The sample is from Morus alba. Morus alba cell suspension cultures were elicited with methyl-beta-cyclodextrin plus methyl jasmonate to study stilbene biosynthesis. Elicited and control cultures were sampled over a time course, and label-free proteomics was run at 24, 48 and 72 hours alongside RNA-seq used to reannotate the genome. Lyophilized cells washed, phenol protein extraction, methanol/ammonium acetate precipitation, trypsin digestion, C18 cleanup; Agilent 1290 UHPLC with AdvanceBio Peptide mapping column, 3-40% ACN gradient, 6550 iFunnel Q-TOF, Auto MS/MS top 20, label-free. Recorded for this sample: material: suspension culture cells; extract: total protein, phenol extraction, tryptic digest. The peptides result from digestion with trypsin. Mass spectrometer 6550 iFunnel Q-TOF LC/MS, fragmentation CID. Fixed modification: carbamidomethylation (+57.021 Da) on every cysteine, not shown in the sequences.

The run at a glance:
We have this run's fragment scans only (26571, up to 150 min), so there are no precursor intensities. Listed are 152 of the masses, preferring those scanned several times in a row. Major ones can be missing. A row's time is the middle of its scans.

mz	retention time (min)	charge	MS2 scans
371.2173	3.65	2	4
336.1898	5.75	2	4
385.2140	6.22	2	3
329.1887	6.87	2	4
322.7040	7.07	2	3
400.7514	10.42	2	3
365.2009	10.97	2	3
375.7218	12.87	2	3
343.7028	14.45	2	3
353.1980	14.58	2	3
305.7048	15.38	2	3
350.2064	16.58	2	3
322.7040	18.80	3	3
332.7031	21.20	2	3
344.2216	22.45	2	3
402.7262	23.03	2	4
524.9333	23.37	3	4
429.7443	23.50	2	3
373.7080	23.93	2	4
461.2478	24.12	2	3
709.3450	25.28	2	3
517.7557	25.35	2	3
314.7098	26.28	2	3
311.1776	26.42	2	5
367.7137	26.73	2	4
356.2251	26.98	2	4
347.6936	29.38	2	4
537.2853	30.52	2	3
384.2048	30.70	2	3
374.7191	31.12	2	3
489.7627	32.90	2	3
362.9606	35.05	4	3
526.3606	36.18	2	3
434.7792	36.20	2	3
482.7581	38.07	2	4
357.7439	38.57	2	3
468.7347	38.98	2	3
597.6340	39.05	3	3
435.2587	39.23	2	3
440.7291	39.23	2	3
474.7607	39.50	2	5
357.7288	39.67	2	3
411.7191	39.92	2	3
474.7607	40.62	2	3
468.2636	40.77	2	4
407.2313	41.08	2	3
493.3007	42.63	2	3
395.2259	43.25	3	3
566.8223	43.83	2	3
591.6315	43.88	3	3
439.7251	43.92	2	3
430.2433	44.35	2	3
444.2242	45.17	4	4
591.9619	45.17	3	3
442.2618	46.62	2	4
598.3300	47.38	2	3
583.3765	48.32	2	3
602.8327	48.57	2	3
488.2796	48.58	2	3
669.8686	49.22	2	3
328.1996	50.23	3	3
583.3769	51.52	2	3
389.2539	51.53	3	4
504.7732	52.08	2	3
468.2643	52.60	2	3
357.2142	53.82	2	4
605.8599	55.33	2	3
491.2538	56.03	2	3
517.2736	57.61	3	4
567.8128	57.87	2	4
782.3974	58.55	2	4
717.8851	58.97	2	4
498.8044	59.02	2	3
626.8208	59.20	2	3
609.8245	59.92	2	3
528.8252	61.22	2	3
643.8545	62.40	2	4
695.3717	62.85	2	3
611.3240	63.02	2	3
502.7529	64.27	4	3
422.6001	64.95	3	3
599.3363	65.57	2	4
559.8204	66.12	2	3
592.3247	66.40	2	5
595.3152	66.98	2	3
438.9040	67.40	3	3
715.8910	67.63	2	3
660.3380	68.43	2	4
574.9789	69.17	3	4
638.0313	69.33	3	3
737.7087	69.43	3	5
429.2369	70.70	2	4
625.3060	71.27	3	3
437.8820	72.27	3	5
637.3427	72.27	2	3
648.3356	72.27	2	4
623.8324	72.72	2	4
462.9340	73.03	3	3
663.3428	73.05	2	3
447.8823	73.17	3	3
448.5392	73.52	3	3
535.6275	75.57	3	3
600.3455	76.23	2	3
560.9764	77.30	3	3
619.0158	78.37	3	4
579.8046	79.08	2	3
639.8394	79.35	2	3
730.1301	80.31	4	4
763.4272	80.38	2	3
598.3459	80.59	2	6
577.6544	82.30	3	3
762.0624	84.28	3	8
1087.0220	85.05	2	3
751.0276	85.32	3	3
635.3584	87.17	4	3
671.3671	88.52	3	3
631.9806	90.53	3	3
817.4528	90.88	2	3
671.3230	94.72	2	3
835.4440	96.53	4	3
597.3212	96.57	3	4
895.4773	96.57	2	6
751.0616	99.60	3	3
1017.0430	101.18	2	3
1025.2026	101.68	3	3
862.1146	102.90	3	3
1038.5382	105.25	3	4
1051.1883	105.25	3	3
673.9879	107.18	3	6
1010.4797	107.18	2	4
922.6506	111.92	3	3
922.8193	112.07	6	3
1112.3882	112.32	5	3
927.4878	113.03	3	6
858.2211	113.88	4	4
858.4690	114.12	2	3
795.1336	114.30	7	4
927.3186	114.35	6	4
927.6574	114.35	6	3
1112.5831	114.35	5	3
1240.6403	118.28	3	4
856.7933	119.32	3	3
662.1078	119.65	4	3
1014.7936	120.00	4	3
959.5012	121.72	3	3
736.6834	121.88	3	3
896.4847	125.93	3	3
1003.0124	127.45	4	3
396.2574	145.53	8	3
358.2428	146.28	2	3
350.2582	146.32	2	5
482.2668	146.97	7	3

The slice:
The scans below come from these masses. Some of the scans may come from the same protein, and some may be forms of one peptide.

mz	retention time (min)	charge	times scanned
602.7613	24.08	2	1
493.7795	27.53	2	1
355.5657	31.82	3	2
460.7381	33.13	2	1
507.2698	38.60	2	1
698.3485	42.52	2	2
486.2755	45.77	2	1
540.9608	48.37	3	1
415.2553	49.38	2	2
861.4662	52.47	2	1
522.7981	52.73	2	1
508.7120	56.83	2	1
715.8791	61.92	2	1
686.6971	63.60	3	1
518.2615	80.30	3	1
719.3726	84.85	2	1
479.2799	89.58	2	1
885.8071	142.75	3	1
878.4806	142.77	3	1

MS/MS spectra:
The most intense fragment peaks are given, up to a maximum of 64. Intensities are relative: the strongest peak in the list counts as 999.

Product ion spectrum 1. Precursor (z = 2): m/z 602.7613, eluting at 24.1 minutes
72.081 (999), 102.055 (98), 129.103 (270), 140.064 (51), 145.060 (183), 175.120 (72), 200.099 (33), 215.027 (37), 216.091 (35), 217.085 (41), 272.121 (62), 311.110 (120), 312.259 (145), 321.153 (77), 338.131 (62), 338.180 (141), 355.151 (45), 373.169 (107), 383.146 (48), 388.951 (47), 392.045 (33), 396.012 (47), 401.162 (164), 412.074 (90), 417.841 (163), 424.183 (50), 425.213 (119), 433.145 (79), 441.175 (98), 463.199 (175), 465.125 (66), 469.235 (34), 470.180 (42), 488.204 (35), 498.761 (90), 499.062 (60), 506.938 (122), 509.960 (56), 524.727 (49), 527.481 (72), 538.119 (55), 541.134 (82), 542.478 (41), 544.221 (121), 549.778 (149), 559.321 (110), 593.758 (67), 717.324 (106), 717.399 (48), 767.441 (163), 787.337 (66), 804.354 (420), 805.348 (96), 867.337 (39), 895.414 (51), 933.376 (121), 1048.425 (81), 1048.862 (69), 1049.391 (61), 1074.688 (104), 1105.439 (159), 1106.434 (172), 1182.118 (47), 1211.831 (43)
Ions assigned: y1 +R (175.120), y2 +Y (338.180), y3 +S (425.213), y5 +YE (717.324), y6 +S (804.354), y7 +E (933.376), y8 +D (1048.425), y9 +G (1105.439), b3 +VGD (272.121), b4 +E (401.162), b5 +S (488.204), b8 +YES (867.337), y2-17 (321.153), y6-17 (787.337), y9-18^2+ (544.221), b5-18 (470.180), a2 (129.103), a4 (373.169), precursor-18^2+ (593.758), imm V (72.081), imm E (102.055), y9 iso1 (1106.434)
What it could be:
- VGDESYESYR: 0.99

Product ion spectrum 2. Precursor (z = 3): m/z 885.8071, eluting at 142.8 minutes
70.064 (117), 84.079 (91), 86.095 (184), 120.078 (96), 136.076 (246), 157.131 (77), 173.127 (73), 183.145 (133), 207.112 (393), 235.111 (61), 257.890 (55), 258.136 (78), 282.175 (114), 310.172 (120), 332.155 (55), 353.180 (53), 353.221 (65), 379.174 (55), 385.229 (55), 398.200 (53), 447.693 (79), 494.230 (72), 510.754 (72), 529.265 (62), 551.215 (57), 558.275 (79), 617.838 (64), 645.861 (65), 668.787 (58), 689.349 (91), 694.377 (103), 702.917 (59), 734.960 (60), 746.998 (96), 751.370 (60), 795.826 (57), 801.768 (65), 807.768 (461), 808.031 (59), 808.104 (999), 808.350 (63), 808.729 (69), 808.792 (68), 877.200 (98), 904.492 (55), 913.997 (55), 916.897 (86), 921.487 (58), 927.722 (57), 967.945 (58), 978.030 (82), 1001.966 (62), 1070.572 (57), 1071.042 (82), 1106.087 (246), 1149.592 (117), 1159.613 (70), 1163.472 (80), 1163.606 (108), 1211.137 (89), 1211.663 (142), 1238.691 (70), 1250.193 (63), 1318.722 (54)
Ions assigned: no assignments
What it could be: unidentified

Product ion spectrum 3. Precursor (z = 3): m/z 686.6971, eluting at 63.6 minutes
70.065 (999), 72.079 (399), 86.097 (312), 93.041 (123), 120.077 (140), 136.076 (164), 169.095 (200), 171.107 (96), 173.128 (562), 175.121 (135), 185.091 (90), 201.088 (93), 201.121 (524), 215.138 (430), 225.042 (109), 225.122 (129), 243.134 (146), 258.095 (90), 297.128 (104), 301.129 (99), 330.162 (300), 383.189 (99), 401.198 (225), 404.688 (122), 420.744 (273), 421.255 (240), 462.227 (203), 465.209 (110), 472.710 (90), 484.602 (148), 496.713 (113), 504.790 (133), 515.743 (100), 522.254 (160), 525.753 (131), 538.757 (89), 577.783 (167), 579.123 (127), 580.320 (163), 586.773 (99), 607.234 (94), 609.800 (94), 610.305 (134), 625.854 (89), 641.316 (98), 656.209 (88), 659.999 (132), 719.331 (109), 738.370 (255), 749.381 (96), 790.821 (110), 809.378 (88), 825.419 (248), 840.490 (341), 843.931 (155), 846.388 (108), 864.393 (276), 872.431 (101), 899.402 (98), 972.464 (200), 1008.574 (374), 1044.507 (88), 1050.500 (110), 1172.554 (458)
Ions assigned: no assignments
What it could be: unidentified

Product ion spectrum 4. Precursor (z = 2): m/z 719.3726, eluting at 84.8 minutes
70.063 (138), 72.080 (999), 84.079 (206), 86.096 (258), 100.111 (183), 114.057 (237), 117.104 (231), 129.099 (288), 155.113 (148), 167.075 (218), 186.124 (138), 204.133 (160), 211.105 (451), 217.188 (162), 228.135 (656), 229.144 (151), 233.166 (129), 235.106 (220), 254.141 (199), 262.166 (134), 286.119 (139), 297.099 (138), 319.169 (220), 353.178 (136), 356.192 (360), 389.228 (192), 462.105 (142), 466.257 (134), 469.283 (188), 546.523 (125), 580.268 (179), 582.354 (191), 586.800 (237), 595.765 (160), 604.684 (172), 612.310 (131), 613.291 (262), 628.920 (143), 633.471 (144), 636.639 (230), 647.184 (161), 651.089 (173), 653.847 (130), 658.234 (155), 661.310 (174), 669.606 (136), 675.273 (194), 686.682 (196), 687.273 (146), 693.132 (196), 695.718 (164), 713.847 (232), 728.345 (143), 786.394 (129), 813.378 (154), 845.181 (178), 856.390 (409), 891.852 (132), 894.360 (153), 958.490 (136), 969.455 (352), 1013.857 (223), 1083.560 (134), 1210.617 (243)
Ions assigned: no assignments
What it could be: not identified

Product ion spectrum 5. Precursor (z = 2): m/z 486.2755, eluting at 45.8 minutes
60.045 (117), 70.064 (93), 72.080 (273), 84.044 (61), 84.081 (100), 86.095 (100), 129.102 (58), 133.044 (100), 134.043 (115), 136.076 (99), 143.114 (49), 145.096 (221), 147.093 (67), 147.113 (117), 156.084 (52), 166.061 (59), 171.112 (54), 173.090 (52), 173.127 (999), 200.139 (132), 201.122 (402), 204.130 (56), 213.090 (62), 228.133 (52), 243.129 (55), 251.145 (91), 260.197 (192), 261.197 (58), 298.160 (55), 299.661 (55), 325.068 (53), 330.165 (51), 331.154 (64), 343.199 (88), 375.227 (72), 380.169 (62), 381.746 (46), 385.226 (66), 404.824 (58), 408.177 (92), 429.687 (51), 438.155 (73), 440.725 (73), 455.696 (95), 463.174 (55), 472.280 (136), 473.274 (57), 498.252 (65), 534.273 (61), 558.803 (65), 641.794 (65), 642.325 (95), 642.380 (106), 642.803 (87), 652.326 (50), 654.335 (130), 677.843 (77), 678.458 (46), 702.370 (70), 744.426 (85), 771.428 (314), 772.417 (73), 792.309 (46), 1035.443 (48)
Ions assigned: y1 +K (147.113), y2 +L (260.197), y3 +D (375.227), y4 +P (472.280), y6 +AV (642.380), y7 +E (771.428), b2 +SI (201.122), b3 +E (330.165), y1-18 (129.102), y4-17^2+ (228.133), a1 (60.045), a2 (173.127), internal-AV (171.112), imm P (70.064), imm V (72.080), imm E-18 (84.044), imm K-17 (84.081), imm L/I (86.095)
What it could be:
- SIEAVPDLK: 0.99

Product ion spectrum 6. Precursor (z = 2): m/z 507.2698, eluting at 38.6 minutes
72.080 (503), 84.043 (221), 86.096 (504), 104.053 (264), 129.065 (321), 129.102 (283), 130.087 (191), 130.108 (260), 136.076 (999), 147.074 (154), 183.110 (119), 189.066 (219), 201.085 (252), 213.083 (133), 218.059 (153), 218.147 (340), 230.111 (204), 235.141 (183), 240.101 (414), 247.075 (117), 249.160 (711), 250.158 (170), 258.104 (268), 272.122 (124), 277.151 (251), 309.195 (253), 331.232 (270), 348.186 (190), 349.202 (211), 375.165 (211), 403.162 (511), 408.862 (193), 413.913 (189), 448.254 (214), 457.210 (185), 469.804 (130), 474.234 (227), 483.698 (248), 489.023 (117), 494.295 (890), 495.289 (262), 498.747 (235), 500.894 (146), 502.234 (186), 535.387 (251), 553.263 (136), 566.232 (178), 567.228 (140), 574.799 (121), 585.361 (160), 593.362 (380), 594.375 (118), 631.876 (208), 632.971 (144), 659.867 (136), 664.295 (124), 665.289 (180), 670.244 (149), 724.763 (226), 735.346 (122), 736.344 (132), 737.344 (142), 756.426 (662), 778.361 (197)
Ions assigned: y2 +AK (218.147), y3 +L (331.232), y4 +Y (494.295), y5 +V (593.362), y6 +Y (756.426), b2 +EQ (258.104), y1-18 (129.102), y1-17 (130.087), b2-18 (240.101), b3-18 (403.162), b5-18 (665.289), a2 (230.111), precursor-17^2+ (498.747), internal-YL-28 (249.160), internal-YL (277.151), imm V (72.080), imm E-18 (84.043), imm L/I (86.096), imm Y (136.076)
What it could be:
- EQYVYLAK: 0.99

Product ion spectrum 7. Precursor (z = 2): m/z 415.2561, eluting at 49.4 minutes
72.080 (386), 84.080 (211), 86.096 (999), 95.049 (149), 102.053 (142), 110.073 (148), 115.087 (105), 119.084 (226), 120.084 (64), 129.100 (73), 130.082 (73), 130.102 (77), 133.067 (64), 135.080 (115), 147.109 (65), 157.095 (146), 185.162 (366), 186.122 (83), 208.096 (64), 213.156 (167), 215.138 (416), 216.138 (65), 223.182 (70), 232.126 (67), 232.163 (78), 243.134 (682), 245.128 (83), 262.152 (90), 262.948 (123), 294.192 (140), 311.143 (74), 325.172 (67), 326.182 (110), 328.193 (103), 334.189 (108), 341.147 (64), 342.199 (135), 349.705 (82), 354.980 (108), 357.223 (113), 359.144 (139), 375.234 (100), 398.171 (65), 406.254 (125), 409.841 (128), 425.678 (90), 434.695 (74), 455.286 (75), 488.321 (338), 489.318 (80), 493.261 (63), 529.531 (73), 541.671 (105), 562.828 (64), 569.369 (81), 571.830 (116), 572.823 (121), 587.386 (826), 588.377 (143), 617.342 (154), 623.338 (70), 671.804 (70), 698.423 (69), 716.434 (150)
Ions assigned: y2 +SR (262.152), y3 +L (375.234), y4 +L (488.321), y5 +V (587.386), y5^2+ (294.192), y6 +E (716.434), b2 +LE (243.134), b3 +V (342.199), b4 +L (455.286), y2-17 (245.128), y3-18 (357.223), y5-18 (569.369), y6-18 (698.423), a2 (215.138), precursor-18^2+ (406.254), imm V (72.080), imm L/I (86.096)
What it could be:
- LEVLLSR: 0.90

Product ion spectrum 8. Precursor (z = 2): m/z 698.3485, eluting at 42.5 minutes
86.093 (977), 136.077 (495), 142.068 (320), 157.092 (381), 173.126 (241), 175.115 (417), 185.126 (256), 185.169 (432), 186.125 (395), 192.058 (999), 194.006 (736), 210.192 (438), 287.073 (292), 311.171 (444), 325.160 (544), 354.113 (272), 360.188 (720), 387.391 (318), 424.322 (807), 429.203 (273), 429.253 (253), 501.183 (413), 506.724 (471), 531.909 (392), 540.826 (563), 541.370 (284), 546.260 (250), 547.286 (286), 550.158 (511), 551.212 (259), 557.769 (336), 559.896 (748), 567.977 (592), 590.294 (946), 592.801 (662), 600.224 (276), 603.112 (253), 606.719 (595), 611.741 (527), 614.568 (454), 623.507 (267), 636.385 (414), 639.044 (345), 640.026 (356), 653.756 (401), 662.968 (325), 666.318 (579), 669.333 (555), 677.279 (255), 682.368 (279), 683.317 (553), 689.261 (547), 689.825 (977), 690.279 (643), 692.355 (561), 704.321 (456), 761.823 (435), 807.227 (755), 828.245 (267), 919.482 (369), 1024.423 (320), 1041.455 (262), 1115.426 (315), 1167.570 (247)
Ions assigned: no assignments
What it could be: unassigned

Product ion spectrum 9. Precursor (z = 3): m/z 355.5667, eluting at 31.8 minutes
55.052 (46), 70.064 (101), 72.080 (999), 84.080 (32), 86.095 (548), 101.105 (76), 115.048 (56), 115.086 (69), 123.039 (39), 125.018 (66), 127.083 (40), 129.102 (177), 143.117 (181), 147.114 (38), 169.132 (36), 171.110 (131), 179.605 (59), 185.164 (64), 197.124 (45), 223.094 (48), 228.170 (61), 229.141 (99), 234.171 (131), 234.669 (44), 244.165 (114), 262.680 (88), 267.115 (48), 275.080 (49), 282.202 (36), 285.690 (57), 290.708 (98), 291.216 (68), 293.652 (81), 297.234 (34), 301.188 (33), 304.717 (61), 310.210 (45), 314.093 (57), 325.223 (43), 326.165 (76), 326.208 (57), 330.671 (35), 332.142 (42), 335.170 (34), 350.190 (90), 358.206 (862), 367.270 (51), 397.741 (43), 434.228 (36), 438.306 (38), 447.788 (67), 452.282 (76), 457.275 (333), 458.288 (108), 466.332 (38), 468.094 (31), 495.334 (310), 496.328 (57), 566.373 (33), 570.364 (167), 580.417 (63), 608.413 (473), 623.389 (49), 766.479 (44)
Ions assigned: y1 +K (147.114), y2 +P (244.165), y3 +G (301.188), y4 +G (358.206), y4^2+ (179.605), y5 +V (457.275), y5^2+ (229.141), y6 +L (570.364), y8 +PV (766.479), y9^2+ +K (447.788), b2 +AV (171.110), b5 +KPV (495.334), b6 +L (608.413), y1-18 (129.102), a2 (143.117), a6 (580.417), internal-VK (228.170), internal-PVL (310.210), internal-VKP (325.223), internal-KPVL (438.306), imm P (70.064), imm V (72.080), imm K-17 (84.080), imm L/I (86.095)
What it could be:
- AVKPVLVGGPK: 0.99

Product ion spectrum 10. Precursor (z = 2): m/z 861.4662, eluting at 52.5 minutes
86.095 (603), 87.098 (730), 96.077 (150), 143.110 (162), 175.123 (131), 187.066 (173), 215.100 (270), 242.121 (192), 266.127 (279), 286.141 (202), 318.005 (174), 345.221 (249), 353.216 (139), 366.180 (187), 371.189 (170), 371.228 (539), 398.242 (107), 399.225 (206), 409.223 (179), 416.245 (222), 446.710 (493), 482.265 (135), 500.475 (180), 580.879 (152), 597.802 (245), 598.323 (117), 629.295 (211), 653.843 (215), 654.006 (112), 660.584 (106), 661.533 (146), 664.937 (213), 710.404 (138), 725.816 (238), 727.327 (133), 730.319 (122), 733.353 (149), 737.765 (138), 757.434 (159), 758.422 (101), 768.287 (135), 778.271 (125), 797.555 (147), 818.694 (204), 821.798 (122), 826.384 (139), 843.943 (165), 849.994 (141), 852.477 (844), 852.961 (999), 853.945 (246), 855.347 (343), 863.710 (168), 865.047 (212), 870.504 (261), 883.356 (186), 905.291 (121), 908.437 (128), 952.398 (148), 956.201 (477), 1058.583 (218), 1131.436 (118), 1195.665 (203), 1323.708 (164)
Ions assigned: no assignments
What it could be: no reliable match

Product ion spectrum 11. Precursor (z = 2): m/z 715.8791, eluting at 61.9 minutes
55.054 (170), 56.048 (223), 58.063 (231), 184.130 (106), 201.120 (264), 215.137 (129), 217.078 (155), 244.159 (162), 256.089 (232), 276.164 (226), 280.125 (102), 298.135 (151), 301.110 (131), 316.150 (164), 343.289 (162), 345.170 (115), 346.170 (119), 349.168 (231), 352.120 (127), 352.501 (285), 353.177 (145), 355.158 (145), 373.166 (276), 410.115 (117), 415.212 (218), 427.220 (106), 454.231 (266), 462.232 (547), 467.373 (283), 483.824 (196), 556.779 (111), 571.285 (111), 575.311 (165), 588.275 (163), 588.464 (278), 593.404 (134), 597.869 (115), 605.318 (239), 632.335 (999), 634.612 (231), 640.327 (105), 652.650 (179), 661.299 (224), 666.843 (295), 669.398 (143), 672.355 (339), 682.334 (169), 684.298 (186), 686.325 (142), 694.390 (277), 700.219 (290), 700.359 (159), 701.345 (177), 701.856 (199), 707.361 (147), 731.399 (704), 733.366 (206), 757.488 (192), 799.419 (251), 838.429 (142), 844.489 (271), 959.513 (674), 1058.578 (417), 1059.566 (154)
Ions assigned: y2 +TR (276.164), y4 +GE (462.232), y5 +L (575.311), y6 +G (632.335), y7 +V (731.399), y8 +I (844.489), y9 +D (959.513), y10 +V (1058.578), b4 (373.166), b7 +VDI (700.359), b8 +V (799.419), b4-18 (355.158), b5-18 (454.231), b7-18 (682.334), b9-18 (838.429), a7 (672.355), precursor-17^2+ (707.361), internal-DTV (316.150)
What it could be:
- VGDTVDIVGLGETR: 0.99

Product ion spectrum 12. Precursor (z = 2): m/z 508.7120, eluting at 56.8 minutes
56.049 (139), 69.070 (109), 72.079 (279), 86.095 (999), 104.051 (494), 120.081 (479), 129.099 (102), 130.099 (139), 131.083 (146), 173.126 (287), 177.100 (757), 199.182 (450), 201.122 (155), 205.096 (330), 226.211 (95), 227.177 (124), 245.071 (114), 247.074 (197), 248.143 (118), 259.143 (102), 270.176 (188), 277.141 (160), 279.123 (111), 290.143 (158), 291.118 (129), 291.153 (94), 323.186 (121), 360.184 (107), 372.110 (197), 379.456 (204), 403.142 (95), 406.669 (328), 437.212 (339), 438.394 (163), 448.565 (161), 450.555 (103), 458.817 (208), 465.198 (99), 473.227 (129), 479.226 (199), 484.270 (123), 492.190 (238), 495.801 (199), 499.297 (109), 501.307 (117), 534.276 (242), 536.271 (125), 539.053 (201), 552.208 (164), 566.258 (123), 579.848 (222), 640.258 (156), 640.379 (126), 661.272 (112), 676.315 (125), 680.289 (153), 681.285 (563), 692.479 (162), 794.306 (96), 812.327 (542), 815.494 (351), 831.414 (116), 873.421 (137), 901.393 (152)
Ions assigned: y2 +RD (290.143), y3 +F (437.212), y4 +E (566.258), y5 +D (681.285), y6 +M (812.327), y6^2+ (406.669), b2 +GF (205.096), y6-18 (794.306), a2 (177.100), imm M (104.051), imm F (120.081)
What it could be:
- GFMDEFRD: 0.99

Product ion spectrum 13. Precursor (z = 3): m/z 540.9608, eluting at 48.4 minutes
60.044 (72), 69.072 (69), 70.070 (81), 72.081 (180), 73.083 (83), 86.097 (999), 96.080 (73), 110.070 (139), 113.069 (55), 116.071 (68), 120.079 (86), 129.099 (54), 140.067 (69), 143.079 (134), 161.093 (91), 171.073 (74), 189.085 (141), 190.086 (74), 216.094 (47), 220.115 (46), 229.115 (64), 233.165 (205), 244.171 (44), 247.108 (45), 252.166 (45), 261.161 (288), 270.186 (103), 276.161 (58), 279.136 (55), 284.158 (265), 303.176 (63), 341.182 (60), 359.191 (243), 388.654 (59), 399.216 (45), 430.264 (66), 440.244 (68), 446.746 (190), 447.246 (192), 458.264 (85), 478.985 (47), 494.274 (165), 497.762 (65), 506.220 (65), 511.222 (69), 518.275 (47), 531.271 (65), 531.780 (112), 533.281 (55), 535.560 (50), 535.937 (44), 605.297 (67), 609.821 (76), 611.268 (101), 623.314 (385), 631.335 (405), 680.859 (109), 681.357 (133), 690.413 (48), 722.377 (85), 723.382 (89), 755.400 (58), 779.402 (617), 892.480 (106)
Ions assigned: no assignments
What it could be: no confident match

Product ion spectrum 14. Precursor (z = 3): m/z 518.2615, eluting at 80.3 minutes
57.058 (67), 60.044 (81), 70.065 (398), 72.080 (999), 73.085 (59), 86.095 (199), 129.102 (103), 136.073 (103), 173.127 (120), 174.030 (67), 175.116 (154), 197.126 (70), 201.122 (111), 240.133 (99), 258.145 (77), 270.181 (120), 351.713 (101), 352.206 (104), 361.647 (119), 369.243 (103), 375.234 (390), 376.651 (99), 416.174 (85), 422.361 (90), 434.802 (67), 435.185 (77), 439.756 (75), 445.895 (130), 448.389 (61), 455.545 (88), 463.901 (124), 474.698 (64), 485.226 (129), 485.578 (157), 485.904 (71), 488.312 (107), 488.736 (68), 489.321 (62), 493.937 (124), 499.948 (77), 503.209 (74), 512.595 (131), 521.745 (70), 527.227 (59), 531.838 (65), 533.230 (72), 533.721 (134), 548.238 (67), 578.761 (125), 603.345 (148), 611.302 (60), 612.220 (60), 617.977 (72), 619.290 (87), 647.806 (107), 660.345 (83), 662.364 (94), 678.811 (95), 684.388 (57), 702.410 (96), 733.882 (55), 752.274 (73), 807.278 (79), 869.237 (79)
Ions assigned: y1 +R (175.116), y3 +IS (375.234), y4 +L (488.312), y5 +D (603.345), precursor-17^3+ (512.595), imm S (60.044), imm L/I (86.095), imm Y (136.073)
What it could be:
- GLCIDIYDDLISR: 0.90

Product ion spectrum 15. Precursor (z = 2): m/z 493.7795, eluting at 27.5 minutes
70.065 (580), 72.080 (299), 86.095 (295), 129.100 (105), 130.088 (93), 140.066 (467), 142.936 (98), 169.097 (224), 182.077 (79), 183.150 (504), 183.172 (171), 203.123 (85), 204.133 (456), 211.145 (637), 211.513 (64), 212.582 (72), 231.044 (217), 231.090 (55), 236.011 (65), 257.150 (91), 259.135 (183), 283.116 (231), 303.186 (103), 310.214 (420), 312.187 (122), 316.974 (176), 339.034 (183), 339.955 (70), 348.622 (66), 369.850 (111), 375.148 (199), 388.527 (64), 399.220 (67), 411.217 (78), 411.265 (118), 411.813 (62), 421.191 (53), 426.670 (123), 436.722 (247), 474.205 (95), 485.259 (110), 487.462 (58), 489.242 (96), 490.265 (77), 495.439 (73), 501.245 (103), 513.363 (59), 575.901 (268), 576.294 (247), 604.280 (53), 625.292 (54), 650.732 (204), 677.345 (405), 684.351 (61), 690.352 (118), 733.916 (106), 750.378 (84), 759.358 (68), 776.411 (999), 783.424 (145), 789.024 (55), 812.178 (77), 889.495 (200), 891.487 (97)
Ions assigned: y2 +GK (204.133), y6 (576.294), y7 +T (677.345), y8 +V (776.411), y9 +L (889.495), b2 +PL (211.145), b3 +V (310.214), b4 +T (411.265), b7 +SGE (684.351), b8 +V (783.424), y1-17 (130.088), a2 (183.150), precursor-17^2+ (485.259), internal-TSGE (375.148), imm P (70.065), imm V (72.080), imm L/I (86.095)
What it could be:
- PLVTSGEVGK: 0.99

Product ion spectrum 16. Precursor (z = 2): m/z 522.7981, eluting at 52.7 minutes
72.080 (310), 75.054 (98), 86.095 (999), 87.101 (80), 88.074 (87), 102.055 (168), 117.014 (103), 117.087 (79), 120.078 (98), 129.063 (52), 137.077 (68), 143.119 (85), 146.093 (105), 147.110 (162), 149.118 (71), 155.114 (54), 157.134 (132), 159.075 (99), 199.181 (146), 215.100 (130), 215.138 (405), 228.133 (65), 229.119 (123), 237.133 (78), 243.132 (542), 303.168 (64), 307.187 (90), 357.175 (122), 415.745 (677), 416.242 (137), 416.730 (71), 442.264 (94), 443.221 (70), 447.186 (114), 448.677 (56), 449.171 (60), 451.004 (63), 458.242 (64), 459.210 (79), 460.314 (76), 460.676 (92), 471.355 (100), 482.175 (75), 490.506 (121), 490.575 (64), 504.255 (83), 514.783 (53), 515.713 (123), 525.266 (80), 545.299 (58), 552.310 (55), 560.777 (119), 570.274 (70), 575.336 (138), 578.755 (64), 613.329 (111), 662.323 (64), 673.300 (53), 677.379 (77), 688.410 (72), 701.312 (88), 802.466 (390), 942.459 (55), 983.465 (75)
Ions assigned: y1 +K (147.110), y4 +LTV (460.314), y5 +D (575.336), y6 +L (688.410), y7 +N (802.466), b2 +LE (243.132), b3 +N (357.175), a2 (215.138), imm V (72.080), imm L/I (86.095), imm E (102.055)
What it could be:
- LENLDLTVK: 0.95

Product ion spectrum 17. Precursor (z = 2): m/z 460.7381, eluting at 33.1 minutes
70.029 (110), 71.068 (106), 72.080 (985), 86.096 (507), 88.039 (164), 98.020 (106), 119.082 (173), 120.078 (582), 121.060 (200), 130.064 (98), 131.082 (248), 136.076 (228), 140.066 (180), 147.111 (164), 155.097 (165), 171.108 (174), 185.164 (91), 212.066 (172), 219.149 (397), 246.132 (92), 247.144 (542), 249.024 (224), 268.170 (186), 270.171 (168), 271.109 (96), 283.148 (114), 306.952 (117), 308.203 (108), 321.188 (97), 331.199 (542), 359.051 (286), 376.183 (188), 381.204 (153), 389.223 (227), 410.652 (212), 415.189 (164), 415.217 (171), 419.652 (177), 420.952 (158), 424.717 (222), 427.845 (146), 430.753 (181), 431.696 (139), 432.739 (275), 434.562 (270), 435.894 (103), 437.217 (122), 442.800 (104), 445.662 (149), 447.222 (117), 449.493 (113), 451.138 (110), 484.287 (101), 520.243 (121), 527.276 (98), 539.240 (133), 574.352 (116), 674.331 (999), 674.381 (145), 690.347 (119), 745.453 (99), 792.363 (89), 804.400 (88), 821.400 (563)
Ions assigned: y1 +K (147.111), y3 +PS (331.199), y6 +EVD (674.331), y7 +F (821.400), b2 +VF (247.144), b3 +E (376.183), y5-18 (527.276), a2 (219.149), imm V (72.080), imm D (88.039), imm F (120.078)
What it could be:
- VFEVDPSK: 0.98

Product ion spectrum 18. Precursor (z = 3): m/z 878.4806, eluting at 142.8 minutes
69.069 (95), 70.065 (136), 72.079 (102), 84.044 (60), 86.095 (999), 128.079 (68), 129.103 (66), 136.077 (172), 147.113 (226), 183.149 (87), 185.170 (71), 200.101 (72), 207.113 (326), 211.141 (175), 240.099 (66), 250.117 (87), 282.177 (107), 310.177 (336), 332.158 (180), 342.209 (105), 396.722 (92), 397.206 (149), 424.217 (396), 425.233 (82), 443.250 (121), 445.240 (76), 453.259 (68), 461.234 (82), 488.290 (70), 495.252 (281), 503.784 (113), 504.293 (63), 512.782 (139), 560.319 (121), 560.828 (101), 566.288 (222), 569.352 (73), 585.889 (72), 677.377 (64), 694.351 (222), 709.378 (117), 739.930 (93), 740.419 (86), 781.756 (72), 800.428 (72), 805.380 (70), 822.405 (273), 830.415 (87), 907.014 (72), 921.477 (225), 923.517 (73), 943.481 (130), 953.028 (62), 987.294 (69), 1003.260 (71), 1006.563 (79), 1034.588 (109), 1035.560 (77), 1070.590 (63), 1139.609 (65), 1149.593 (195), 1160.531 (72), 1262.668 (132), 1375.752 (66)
Ions assigned: y1 +K (147.113), y2 +Y (310.177), y3 +N (424.217), y4 +A (495.252), y5 +A (566.288), y6 +Q (694.351), y7 +Q (822.405), y8 +V (921.477), y8^2+ (461.234), y10 +DL (1149.593), y11 +L (1262.668), y12 +I (1375.752), b3 +AYP (332.158), b4 +L (445.240), b8 (830.415), b9 +L (943.481), y1-18 (129.103), y7-17 (805.380), b11-18 (1139.609), a2 (207.113), internal-AQ (200.101), internal-PLAD (397.206), internal-TILD (443.250), imm P (70.065), imm V (72.079), imm Q-17 (84.044), imm L/I (86.095), imm Y (136.077)
What it could be:
- AYPLADAQLTITILDLVQQAANYK: 0.99

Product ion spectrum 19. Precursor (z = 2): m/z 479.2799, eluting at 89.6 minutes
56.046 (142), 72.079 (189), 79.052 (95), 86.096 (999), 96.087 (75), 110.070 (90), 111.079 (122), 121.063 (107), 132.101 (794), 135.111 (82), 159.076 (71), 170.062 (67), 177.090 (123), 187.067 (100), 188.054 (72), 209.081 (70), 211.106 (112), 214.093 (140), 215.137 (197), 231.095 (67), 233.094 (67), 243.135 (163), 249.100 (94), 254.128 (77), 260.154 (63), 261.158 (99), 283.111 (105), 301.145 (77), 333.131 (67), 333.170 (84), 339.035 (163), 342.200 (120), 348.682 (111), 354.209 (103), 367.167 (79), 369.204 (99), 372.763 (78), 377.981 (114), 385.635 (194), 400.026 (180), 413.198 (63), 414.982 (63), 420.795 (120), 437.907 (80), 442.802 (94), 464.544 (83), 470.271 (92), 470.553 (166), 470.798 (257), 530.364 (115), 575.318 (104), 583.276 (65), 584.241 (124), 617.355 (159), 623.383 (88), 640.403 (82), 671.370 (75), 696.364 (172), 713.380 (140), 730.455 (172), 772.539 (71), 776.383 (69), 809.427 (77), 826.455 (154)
Ions assigned: no assignments
What it could be: no confident match

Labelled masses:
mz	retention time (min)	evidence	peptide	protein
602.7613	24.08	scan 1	VGDESYESYR	alanine transaminase (W9RA79)
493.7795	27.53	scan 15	PLVTSGEVGK	MCT
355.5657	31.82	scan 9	AVKPVLVGGPK	pyruvate decarboxylase (W9QRW2)
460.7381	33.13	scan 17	VFEVDPSK	26S proteasome non-ATPase regulatory subunit 12 (W9RCH0)
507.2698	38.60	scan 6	EQYVYLAK	14-3-3e protein (A0A0G2SJA8)
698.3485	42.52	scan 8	no label	-
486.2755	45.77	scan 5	SIEAVPDLK	60S ribosomal protein L6 (W9SWB4)
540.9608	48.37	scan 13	no label	-
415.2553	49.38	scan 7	LEVLLSR	Pre-mRNA-splicing factor SPF27-like protein (W9RFJ2)
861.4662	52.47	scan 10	no label	-
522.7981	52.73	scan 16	LENLDLTVK	Pre-mRNA-splicing factor SPF27-like protein (W9RFJ2)
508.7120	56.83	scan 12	GFMDEFRD	alanine transaminase (W9RA79)
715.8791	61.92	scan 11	VGDTVDIVGLGETR	Elongation factor Tu (W9S434)
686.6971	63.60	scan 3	no label	-
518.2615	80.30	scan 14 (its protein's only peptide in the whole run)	GLCIDIYDDLISR	Uncharacterized protein (W9RJL4) (rests on one peptide)
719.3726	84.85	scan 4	no label	-
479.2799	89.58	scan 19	no label	-
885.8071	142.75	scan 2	no label	-
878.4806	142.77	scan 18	AYPLADAQLTITILDLVQQAANYK	a variant or close relative of NHP2-like protein 1 (W9SVL6)

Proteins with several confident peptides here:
- Scans 1 and 12: 2 peptides of alanine transaminase (L484_017993, W9RA79, Morus notabilis). These scans cover residues 407-416 and 530-537 of its 537 residues.
- Scans 7 and 16: 2 peptides of Pre-mRNA-splicing factor SPF27-like protein (L484_017406, W9RFJ2, Morus notabilis). These scans cover residues 144-152 and 165-171 of its 239 residues.